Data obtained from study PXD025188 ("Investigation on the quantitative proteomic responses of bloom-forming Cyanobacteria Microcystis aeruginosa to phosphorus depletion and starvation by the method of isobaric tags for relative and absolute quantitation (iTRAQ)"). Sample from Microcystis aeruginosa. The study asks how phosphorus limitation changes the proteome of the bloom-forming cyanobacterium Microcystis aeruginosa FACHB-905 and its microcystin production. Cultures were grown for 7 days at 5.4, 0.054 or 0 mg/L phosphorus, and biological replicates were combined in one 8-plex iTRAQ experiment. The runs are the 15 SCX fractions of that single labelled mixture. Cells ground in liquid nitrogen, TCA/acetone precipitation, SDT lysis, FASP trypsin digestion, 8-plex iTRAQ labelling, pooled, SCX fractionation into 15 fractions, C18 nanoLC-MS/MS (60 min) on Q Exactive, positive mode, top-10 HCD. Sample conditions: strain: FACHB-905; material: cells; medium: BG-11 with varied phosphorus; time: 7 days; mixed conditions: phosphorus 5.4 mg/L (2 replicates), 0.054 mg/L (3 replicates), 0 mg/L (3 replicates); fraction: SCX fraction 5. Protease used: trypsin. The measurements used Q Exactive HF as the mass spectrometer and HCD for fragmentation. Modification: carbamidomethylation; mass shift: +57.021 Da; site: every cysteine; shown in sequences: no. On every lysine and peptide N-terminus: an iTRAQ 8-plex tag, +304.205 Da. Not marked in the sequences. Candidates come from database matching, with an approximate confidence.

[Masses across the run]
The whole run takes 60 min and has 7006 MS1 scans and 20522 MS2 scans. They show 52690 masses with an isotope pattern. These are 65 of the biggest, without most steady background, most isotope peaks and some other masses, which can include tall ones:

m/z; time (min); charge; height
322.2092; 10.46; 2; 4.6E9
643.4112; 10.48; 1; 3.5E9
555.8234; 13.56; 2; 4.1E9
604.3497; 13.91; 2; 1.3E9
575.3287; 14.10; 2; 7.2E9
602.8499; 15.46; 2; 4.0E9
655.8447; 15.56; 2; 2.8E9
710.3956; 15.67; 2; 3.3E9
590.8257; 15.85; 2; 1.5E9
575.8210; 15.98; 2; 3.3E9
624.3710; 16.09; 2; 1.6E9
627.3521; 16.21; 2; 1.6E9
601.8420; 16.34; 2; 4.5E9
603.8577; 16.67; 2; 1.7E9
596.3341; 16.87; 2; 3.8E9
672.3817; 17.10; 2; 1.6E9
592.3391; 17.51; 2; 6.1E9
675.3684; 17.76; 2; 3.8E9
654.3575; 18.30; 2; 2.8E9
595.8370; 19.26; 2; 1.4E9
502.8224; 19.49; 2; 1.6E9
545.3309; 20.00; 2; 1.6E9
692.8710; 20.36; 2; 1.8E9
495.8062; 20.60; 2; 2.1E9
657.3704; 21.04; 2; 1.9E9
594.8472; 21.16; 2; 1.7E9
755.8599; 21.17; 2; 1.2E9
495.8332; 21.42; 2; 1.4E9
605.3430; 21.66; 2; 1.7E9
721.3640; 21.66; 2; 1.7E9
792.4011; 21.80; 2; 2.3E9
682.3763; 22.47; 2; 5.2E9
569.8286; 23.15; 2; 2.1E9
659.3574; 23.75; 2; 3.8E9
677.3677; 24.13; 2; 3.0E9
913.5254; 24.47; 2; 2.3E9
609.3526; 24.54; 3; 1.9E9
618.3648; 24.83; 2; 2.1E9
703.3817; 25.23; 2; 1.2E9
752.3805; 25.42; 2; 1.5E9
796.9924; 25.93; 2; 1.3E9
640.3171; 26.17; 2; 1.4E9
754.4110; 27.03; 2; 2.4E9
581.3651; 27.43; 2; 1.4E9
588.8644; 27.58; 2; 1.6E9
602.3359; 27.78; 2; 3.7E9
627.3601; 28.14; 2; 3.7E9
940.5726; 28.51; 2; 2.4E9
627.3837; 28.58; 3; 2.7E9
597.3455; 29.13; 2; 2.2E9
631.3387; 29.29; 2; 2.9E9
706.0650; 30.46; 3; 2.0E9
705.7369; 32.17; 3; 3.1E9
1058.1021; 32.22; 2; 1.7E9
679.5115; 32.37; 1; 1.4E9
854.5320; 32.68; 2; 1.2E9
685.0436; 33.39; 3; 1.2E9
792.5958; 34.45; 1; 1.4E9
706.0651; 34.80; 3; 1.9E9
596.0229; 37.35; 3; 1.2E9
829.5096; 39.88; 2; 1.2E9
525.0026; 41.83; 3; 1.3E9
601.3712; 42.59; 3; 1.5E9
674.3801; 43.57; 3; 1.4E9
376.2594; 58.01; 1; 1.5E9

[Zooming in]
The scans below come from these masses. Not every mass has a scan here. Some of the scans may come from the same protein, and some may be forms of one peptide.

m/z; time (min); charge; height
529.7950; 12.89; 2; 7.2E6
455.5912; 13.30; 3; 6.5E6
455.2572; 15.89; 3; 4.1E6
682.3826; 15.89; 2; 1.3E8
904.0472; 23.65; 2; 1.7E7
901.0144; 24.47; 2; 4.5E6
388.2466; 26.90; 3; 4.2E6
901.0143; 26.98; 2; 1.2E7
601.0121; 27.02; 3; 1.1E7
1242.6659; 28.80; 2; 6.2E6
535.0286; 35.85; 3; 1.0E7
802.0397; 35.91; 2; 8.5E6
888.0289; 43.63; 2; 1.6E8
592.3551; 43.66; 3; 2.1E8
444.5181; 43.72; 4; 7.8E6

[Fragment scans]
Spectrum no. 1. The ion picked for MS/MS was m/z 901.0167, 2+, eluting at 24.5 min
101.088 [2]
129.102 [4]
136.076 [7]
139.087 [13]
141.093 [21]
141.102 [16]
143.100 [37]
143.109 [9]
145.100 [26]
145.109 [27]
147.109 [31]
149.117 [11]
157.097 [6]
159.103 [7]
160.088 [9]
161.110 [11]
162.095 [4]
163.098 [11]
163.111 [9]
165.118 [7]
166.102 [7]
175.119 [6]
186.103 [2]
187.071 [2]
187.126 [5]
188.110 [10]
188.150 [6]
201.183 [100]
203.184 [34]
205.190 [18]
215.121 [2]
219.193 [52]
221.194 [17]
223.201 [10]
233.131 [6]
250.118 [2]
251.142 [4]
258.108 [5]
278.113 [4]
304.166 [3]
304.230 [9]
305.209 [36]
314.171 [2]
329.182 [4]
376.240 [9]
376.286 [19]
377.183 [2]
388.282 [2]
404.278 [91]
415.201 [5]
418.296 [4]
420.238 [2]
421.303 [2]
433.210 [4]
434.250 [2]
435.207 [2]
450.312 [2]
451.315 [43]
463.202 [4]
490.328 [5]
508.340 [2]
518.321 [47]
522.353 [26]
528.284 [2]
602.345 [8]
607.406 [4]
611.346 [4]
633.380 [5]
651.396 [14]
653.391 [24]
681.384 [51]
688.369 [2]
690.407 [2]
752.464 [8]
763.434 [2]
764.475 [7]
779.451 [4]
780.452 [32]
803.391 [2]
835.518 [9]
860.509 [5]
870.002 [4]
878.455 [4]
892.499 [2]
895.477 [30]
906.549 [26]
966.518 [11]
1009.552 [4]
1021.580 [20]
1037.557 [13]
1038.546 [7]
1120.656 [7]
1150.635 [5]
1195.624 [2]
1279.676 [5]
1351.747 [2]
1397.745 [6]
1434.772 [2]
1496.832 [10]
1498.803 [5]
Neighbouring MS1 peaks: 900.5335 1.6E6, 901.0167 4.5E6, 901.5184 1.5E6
Fragment annotation:
mz,ion
451.32,y1
522.35,y2
651.40,y3
764.48,y4
835.52,y5
906.55,y6
1021.58,y7
1120.66,y8
1397.75,y10
404.28,b1
518.32,b2
681.38,b3
780.45,b4
895.48,b5
966.52,b6
1037.56,b7
1150.64,b8
1279.68,b9
633.38,y3-H2O
763.43,b4-NH3
878.46,b5-NH3
376.29,a1
490.33,a2
653.39,a3
1009.55,a7
892.50,parent-NH3(2+)
187.07,int(N[Deamidated]A)
250.12,int(NY-CO)
258.11,int(N[Deamidated]AA)
278.11,int(NY)
314.17,int(AIE)
377.18,int(NYV)
136.08,imm. Y
305.21,intact tag
Candidates:
#1 VNYVN[Deamidated]AAIEAK: very strong, 99%

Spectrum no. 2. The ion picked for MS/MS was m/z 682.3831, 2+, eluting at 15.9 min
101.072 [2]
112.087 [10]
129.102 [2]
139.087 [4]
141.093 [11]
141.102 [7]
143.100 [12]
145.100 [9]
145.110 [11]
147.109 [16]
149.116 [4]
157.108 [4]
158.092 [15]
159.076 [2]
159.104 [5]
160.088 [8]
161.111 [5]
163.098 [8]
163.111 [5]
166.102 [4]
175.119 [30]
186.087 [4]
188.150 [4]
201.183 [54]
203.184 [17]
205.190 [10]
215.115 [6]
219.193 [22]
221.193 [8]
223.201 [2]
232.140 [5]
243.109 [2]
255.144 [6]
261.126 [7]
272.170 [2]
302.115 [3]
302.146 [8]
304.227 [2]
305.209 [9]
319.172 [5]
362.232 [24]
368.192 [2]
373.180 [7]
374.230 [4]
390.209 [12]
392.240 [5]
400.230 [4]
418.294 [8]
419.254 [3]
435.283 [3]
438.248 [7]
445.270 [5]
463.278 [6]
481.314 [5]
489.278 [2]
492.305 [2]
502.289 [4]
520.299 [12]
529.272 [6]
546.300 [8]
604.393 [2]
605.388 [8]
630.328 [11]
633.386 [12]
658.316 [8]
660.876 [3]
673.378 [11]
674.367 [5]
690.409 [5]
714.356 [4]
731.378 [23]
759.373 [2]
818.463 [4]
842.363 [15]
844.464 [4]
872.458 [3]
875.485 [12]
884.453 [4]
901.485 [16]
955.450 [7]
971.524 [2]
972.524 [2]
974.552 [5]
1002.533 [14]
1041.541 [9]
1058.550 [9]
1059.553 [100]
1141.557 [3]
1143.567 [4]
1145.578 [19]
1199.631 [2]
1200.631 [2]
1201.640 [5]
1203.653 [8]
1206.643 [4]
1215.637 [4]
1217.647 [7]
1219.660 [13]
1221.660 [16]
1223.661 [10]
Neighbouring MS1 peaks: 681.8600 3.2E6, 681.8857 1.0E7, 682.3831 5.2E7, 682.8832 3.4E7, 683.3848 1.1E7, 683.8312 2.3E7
Fragment annotation:
mz,ion
175.12,y1
232.14,y2
319.17,y3
390.21,y4
489.28,y5
546.30,y6
674.37,y7
731.38,y8
844.46,y9
901.49,y10
1002.53,y11
362.23,b1
463.28,b2
520.30,b3
633.39,b4
690.41,b5
818.46,b6
875.49,b7
974.55,b8
157.11,y1-H2O
158.09,y1-NH3
215.12,y2-NH3
302.15,y3-NH3
373.18,y4-NH3
529.27,y6-NH3
714.36,y8-NH3
884.45,y10-NH3
445.27,b2-H2O
502.29,b3-H2O
435.28,a2
492.31,a3
605.39,a4
673.38,parent-H2O(2+)
243.11,int(GQG)
101.07,imm. Q
112.09,imm. R-NH3
Candidates:
#1 GTGIGQGVASGR: very strong, 99%

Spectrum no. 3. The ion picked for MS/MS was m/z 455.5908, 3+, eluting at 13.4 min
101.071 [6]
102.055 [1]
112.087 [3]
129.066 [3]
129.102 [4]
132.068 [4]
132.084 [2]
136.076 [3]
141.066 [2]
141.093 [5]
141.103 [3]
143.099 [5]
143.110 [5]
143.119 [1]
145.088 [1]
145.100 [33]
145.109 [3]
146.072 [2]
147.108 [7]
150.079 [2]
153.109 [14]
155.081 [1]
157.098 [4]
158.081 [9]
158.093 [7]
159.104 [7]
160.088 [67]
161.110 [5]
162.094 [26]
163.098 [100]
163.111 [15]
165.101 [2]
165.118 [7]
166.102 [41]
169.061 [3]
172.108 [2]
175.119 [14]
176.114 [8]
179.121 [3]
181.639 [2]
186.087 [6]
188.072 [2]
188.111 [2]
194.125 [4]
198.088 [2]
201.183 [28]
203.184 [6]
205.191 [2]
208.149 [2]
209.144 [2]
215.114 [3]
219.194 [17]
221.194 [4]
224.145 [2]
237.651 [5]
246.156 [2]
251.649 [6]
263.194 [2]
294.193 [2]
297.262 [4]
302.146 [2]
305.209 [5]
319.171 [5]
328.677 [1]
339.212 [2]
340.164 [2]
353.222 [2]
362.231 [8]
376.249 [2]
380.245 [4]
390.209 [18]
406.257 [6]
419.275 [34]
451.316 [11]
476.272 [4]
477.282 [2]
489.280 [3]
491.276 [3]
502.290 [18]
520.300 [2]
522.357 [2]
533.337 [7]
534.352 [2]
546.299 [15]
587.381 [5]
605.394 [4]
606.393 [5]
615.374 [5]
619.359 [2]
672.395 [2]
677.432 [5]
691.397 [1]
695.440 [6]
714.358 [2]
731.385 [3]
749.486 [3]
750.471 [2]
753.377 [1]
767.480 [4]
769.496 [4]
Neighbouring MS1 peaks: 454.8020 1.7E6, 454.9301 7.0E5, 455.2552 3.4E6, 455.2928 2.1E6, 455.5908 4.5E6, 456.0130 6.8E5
Fragment annotation:
mz,ion
175.12,y1
319.17,y3
160.09,y3(2+)
390.21,y4
489.28,y5
546.30,y6
731.39,y8
362.23,b1
520.30,b3
158.09,y1-NH3
215.11,y2-NH3
302.15,y3-NH3
328.68,y7-H2O(2+)
714.36,y8-NH3
502.29,b3-H2O
615.37,b4-H2O
672.40,b5-H2O
101.07,imm. Q
112.09,imm. R-NH3
305.21,intact tag
Candidates:
#1 GTGIGQGVASGR isolated at M+1: very strong, 99%

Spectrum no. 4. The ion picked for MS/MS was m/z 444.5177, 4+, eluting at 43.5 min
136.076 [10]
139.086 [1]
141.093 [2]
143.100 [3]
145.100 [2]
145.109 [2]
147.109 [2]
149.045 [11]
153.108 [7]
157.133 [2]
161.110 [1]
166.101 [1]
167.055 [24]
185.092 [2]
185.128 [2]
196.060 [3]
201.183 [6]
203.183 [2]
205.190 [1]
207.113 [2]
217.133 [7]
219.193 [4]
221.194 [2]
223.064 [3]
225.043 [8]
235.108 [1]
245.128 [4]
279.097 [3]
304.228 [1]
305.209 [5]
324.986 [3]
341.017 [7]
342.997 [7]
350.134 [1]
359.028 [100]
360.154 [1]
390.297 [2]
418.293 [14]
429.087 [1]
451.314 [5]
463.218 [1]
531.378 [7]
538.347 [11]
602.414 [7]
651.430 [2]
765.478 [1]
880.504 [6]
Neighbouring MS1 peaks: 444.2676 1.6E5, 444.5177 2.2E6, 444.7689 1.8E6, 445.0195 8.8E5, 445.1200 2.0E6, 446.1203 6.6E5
Fragment annotation:
mz,ion
451.31,y1
538.35,y2
651.43,y3
418.29,b1
531.38,b2
602.41,b3
765.48,b4
880.50,b5
390.30,a1
350.13,int(AYD)
360.15,int(DPF)
463.22,int(LAYD)
136.08,imm. Y
305.21,intact tag
Candidates:
#1 ILAYDPFISK: very strong, 99%

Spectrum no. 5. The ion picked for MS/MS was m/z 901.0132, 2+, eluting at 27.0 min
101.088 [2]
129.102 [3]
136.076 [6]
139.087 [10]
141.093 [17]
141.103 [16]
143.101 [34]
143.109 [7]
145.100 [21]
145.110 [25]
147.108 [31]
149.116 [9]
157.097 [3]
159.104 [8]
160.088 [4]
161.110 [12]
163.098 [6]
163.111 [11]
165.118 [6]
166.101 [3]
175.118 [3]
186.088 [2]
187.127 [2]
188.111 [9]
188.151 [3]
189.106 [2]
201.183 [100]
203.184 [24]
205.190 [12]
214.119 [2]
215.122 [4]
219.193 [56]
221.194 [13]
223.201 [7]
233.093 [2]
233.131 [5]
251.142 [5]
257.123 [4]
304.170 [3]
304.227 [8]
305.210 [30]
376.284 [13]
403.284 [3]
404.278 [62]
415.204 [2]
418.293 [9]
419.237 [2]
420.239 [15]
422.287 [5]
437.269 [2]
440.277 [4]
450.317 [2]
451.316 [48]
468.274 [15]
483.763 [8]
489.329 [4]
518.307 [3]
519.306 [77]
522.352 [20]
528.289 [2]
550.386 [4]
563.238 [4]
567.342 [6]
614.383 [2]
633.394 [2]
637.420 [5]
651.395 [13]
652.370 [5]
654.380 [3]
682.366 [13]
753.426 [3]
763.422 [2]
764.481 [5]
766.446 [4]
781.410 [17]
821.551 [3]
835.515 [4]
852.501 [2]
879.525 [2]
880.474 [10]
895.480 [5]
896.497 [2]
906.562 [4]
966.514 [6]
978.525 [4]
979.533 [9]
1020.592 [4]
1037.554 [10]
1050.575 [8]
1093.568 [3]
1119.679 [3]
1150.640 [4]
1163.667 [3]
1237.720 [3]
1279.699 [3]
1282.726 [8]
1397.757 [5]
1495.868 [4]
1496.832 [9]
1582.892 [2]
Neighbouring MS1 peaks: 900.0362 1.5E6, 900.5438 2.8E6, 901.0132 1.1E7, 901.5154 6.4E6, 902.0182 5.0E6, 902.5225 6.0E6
The same precursor as scan 1, but 2 min later. A modification may sit on another residue here, which would move the fragments between the two sites. Shared peaks include that scan's b8, y1, y2, y3, y4, y5, y6 and y10.
Fragment annotation:
mz,ion
451.32,y1
522.35,y2
651.40,y3
764.48,y4
835.52,y5
906.56,y6
1020.59,y7
1119.68,y8
1282.73,y9
1397.76,y10
404.28,b1
519.31,b2
682.37,b3
895.48,b5
966.51,b6
1037.55,b7
1150.64,b8
633.39,y3-H2O
763.42,b4-H2O
376.28,a1
654.38,a3
257.12,int(NAA)
136.08,imm. Y
305.21,intact tag
Candidates:
#1 VN[Deamidated]YVNAAIEAK: very strong, 99%

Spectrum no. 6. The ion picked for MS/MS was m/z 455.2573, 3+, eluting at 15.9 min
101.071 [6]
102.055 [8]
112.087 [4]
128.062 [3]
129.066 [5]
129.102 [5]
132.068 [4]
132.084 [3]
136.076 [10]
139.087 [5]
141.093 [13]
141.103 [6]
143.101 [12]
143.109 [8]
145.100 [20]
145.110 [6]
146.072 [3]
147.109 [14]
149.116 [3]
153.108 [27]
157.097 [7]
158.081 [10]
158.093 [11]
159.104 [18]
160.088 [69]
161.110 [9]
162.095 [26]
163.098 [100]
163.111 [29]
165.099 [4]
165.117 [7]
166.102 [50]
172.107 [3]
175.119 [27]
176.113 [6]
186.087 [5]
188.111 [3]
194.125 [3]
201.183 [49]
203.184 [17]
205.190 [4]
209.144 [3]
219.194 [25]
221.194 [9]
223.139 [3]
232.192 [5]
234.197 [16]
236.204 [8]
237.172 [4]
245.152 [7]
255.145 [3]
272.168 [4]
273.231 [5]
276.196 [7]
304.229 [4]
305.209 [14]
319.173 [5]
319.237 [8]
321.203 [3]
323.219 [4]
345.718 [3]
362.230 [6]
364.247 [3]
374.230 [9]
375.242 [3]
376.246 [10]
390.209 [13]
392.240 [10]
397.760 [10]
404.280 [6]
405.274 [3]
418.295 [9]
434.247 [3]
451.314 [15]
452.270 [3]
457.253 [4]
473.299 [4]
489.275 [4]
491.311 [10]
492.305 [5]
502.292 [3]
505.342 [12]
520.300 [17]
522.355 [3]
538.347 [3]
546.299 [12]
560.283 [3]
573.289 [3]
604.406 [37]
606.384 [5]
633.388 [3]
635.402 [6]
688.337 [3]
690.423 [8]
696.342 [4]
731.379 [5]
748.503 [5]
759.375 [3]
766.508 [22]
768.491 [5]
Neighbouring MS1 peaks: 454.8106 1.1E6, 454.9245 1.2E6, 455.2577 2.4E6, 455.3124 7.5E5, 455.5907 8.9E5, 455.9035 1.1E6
Same neutral mass as scan 2, at another charge and at about the same time. The peaks in common include scan 2's b3, b4, y1, y3, y4, y5, y6 and y8.
Fragment annotation:
mz,ion
175.12,y1
319.17,y3
160.09,y3(2+)
390.21,y4
489.28,y5
546.30,y6
731.38,y8
362.23,b1
520.30,b3
633.39,b4
158.09,y1-NH3
502.29,b3-H2O
492.31,a3
101.07,imm. Q
112.09,imm. R-NH3
Candidates:
#1 GTGIGQGVASGR: very strong, 99%

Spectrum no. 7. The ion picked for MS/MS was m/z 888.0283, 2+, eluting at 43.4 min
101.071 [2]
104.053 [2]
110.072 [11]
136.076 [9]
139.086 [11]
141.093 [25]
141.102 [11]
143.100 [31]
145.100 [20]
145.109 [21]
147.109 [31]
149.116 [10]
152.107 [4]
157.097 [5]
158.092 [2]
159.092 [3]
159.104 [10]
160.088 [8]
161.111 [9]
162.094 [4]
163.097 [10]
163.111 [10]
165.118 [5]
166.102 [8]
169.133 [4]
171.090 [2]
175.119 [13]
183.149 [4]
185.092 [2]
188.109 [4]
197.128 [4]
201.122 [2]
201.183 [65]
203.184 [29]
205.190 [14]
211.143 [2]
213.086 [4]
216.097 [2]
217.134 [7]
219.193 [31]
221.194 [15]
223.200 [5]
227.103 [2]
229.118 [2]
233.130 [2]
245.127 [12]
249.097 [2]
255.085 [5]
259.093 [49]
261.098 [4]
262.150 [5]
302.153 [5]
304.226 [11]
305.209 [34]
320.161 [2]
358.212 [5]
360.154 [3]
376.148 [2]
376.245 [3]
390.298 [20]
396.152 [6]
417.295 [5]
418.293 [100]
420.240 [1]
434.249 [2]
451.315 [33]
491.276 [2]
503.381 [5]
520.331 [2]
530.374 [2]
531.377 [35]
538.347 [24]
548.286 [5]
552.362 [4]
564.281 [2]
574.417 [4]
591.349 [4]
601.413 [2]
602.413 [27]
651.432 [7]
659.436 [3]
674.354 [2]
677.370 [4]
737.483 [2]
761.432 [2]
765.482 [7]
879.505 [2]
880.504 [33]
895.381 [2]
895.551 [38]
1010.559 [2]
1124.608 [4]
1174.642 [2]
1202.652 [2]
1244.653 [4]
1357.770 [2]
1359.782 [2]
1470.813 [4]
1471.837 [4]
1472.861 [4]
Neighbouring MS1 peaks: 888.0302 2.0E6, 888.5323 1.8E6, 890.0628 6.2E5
Same neutral mass as scan 4, in a different charge state and at about the same time. The peaks in common include that scan's b1, b2, b3, b4, b5, y1, y2 and y3.
Fragment annotation:
mz,ion
451.32,y1
538.35,y2
651.43,y3
895.55,y5
1357.77,y9
418.29,b1
531.38,b2
602.41,b3
765.48,b4
880.50,b5
1124.61,b7
520.33,y2-H2O
390.30,a1
503.38,a2
574.42,a3
737.48,a4
879.51,parent-NH3(2+)
358.21,int(PFI)
360.15,int(DPF)
376.15,int(YDP)
136.08,imm. Y
305.21,intact tag
Candidates:
#1 ILAYDPFISK: very strong, 99%

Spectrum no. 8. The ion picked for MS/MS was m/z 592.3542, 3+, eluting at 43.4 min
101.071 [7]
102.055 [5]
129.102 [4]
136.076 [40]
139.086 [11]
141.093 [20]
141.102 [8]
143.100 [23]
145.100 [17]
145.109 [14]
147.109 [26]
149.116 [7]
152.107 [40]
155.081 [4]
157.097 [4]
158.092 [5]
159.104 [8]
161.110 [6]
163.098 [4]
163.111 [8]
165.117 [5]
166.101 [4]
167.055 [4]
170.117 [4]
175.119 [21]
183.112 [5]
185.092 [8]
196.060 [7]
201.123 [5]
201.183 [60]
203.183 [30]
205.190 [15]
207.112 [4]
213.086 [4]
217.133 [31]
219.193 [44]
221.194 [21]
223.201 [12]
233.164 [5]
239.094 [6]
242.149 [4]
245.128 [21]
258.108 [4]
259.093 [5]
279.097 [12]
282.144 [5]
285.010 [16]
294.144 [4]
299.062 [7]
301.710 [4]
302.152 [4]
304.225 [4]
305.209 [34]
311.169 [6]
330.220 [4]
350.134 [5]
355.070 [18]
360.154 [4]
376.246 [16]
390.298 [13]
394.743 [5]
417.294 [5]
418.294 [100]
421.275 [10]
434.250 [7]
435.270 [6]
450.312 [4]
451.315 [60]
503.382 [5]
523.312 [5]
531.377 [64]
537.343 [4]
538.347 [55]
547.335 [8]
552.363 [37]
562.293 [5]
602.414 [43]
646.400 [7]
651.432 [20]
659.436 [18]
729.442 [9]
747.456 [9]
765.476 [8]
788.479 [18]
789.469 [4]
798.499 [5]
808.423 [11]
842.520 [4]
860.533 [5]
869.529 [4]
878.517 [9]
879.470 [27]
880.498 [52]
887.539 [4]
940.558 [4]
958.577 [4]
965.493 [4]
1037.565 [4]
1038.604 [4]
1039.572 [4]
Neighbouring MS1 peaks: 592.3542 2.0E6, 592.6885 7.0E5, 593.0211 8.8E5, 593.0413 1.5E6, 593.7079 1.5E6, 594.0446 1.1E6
The same neutral mass as scan 4, at another charge and at about the same time. Recurring here: that scan's b1, b2, b3, b4, b5, y1, y2 and y3.
Fragment annotation:
mz,ion
451.32,y1
538.35,y2
651.43,y3
798.50,y4
418.29,b1
531.38,b2
602.41,b3
765.48,b4
880.50,b5
878.52,y5-NH3
390.30,a1
503.38,a2
350.13,int(AYD)
360.15,int(DPF)
136.08,imm. Y
305.21,intact tag
Candidates:
#1 ILAYDPFISK: very strong, 99%

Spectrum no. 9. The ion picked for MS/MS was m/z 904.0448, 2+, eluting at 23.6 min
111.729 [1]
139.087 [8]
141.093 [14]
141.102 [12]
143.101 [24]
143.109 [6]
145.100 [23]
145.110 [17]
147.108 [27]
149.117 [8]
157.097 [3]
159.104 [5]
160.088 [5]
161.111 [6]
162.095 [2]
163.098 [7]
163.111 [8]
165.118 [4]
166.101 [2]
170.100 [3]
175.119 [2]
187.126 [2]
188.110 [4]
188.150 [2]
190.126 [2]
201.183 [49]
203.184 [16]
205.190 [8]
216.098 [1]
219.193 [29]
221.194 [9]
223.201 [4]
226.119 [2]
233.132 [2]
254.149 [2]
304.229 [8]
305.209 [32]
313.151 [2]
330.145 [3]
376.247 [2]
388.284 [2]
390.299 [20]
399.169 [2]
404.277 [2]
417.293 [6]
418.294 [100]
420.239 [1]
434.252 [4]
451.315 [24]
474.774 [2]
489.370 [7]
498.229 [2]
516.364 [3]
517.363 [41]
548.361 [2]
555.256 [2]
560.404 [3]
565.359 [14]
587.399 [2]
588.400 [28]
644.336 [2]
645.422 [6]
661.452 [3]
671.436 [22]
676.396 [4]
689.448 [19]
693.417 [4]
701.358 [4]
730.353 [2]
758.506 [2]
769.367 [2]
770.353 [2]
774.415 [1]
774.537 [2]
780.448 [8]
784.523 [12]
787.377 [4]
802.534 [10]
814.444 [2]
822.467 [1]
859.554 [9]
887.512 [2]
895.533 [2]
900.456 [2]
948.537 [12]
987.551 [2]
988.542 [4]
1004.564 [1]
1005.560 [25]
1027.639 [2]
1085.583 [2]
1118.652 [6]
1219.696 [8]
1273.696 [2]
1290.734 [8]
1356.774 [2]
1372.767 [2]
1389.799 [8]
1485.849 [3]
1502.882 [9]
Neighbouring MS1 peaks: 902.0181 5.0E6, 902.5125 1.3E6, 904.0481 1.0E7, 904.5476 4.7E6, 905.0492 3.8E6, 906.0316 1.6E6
Fragment annotation:
mz,ion
451.32,y1
565.36,y2
693.42,y3
780.45,y4
948.54,y6
474.77,y6(2+)
1005.56,y7
1118.65,y8
1219.70,y9
1290.73,y10
1389.80,y11
418.29,b1
517.36,b2
588.40,b3
689.45,b4
802.53,b5
859.55,b6
1027.64,b8
1356.77,b11
676.40,y3-NH3
987.55,y7-H2O
988.54,y7-NH3
1273.70,y10-NH3
1372.77,y11-NH3
671.44,b4-H2O
784.52,b5-H2O
390.30,a1
489.37,a2
560.40,a3
661.45,a4
774.54,a5
895.53,parent-NH3(2+)
216.10,int(SQ)
226.12,int(GPA)
313.15,int(GPAS)
498.23,int(PASQN)
305.21,intact tag
Candidates:
#1 IVATIGPASQNK: very strong, 99%

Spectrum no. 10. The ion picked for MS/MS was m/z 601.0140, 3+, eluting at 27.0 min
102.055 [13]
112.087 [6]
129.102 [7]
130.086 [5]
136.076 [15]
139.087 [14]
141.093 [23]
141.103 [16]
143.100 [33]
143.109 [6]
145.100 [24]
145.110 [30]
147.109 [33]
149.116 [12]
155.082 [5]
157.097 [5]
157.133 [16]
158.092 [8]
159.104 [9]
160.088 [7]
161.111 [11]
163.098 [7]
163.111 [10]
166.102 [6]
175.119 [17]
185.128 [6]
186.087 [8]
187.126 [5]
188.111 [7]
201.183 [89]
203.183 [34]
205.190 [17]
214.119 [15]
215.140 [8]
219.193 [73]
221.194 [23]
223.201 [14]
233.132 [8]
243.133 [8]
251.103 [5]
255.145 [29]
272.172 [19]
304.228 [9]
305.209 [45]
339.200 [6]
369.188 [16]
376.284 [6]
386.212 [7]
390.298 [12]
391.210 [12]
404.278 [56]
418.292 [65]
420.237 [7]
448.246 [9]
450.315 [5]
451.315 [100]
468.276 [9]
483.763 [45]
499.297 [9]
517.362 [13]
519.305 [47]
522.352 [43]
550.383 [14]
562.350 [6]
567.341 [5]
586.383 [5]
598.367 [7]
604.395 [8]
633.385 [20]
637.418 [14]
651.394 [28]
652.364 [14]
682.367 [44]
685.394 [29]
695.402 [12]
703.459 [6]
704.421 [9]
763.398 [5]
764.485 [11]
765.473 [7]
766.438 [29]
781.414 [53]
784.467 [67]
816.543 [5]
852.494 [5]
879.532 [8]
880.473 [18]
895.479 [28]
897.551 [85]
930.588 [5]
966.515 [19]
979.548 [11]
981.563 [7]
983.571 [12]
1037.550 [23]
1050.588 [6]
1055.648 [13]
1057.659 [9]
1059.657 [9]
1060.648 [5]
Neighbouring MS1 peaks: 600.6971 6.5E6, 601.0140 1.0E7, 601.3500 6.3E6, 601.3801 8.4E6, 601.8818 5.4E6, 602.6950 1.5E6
Same neutral mass as scan 1, in a different charge state, but 3 min later. A modification may sit on another residue here, which would move the fragments between the two sites. Shared peaks include scan 1's b1, b5, b6, b7, y1, y2, y3 and y4.
Fragment annotation:
mz,ion
451.32,y1
522.35,y2
651.39,y3
764.49,y4
404.28,b1
519.31,b2
682.37,b3
895.48,b5
966.52,b6
1037.55,b7
633.39,y3-H2O
376.28,a1
102.06,imm. E
136.08,imm. Y
305.21,intact tag
Candidates:
#1 VN[Deamidated]YVNAAIEAK: very strong, 99%

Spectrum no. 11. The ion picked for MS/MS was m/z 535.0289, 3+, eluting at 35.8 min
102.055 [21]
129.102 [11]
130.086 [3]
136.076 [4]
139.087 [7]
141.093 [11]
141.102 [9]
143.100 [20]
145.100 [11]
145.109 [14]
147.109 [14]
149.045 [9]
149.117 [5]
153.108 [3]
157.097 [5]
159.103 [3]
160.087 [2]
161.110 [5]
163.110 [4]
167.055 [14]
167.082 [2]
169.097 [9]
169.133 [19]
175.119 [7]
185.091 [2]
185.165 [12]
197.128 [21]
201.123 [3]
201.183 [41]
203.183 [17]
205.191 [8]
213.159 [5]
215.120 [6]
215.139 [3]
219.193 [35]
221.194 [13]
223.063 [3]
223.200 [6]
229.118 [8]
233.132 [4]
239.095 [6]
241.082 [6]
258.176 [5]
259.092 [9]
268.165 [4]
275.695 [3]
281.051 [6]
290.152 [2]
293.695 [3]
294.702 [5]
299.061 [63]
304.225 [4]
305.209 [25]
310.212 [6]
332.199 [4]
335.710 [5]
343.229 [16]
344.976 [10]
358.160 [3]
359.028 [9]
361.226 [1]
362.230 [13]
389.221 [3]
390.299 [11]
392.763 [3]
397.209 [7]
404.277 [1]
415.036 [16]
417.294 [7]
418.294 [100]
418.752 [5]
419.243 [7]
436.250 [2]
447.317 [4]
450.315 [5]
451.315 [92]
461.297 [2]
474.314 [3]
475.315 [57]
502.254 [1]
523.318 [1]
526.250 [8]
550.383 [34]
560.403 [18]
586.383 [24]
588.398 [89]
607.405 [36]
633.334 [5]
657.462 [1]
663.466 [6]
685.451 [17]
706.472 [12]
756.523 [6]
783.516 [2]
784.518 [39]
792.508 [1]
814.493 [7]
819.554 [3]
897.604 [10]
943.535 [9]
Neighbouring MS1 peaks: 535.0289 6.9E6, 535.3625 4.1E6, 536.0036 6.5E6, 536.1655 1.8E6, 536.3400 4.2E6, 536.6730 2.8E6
Fragment annotation:
mz,ion
451.32,y1
550.38,y2
275.70,y2(2+)
607.41,y3
706.47,y4
819.55,y5
418.29,b1
475.32,b2
588.40,b3
685.45,b4
784.52,b5
897.60,b6
390.30,a1
447.32,a2
560.40,a3
756.52,a5
129.10,int(VG-CO)
157.10,int(VG)
169.13,int(PV-CO)
185.17,int(VI-CO)
197.13,int(PV)
213.16,int(VI)
268.17,int(GIP)
310.21,int(IPV)
305.21,intact tag
Candidates:
#1 LGIPVIVGVK: very strong, 99%

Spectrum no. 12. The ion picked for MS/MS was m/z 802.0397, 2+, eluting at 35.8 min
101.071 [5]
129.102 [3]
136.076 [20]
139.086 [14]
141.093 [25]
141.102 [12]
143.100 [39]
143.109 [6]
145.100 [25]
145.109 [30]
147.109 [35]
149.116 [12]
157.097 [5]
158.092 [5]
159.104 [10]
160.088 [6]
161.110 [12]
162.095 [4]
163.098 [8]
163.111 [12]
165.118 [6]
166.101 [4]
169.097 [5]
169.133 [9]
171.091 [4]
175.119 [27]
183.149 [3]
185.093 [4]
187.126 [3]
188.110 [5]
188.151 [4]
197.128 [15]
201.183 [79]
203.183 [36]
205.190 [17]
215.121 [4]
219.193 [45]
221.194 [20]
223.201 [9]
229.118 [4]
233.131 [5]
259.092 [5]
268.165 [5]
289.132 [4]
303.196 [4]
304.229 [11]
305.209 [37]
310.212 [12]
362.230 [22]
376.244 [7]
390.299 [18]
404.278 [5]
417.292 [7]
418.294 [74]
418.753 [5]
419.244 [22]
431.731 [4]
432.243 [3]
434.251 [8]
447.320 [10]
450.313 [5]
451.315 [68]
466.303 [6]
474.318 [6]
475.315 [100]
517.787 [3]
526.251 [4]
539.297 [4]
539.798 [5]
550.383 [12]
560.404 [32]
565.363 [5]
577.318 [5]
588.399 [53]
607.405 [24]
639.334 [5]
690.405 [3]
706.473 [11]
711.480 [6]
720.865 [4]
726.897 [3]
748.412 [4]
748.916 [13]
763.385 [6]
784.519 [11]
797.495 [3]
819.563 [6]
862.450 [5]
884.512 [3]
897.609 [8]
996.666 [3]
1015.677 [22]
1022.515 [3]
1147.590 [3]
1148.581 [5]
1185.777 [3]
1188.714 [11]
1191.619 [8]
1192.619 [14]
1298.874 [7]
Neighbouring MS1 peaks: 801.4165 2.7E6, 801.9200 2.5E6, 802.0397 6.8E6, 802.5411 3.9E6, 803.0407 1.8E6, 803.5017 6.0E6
The same neutral mass as scan 11, in a different charge state and at about the same time. The peaks in common include scan 11's b3, b5, b6, y1, y2, y3, y4 and y5.
Fragment annotation:
mz,ion
451.32,y1
550.38,y2
607.41,y3
706.47,y4
819.56,y5
1015.68,y7
1185.78,y9
418.29,b1
475.32,b2
588.40,b3
784.52,b5
897.61,b6
996.67,b7
390.30,a1
447.32,a2
560.40,a3
268.17,int(GIP)
310.21,int(IPV)
466.30,int(PVIVG)
565.36,int(PVIVGV)
305.21,intact tag
Candidates:
#1 LGIPVIVGVK: very strong, 99%

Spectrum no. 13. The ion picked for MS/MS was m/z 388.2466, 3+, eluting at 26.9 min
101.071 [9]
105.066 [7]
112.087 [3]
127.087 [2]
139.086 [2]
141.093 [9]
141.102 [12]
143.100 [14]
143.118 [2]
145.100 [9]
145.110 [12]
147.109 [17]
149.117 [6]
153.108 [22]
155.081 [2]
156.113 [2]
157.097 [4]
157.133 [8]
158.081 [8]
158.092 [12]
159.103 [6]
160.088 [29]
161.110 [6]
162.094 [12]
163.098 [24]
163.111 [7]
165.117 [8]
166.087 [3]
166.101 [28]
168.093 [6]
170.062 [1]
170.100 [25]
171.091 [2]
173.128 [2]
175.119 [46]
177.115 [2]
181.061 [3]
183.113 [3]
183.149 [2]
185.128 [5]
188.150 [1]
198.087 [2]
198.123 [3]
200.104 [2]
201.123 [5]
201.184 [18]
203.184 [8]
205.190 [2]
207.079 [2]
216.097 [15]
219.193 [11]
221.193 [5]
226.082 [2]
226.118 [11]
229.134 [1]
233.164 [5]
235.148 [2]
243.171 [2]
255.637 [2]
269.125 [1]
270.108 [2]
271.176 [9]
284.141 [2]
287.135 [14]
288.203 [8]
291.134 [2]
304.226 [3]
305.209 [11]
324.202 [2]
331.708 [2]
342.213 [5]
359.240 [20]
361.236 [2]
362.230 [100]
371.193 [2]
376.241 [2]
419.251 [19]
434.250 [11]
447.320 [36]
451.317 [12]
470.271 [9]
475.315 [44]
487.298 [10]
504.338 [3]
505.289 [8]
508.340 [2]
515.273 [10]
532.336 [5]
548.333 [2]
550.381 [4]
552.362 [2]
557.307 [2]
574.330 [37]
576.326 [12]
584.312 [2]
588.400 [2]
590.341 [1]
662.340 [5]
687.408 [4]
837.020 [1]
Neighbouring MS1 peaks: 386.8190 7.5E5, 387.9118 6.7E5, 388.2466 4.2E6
Fragment annotation:
mz,ion
175.12,y1
288.20,y2
359.24,y3
487.30,y4
574.33,y5
687.41,y6
362.23,b1
475.32,b2
588.40,b3
158.09,y1-NH3
271.18,y2-NH3
342.21,y3-NH3
470.27,y4-NH3
557.31,y5-NH3
447.32,a2
269.13,int(SQA-H2O)
287.14,int(SQA)
101.07,imm. Q
112.09,imm. R-NH3
Candidates:
#1 GLLSQALR isolated at M+1: very strong, 99%

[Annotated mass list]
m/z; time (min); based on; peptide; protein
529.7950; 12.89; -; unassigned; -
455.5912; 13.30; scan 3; GTGIGQGVASGR isolated at M+1; Pyruvate kinase (B0JJH8)
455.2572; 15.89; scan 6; GTGIGQGVASGR; Pyruvate kinase (B0JJH8)
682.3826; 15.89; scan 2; GTGIGQGVASGR; Pyruvate kinase (B0JJH8)
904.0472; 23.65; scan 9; IVATIGPASQNK; Pyruvate kinase (B0JJH8)
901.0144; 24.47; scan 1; VNYVN[Deamidated]AAIEAK; serA
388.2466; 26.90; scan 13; GLLSQALR isolated at M+1; serA
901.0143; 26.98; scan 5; VN[Deamidated]YVNAAIEAK; serA
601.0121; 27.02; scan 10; VN[Deamidated]YVNAAIEAK; serA
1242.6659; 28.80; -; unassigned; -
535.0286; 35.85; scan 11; LGIPVIVGVK; Pyruvate kinase (B0JJH8)
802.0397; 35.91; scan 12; LGIPVIVGVK; Pyruvate kinase (B0JJH8)
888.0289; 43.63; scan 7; ILAYDPFISK; serA
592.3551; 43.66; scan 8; ILAYDPFISK; serA
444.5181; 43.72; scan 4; ILAYDPFISK; serA

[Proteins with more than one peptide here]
- Scans 1, 4, 5, 7, 8, 10 and 13: 3 peptides of D-3-phosphoglycerate dehydrogenase (serA, B0JX04). These scans cover residues 165-174, 371-378 and 381-391 of its 525 residues.
- Scans 2, 3, 6, 9, 11 and 12: 3 peptides of Pyruvate kinase (MAE_27980, B0JJH8). These scans cover residues 12-23, 481-492 and 548-557 of its 591 residues.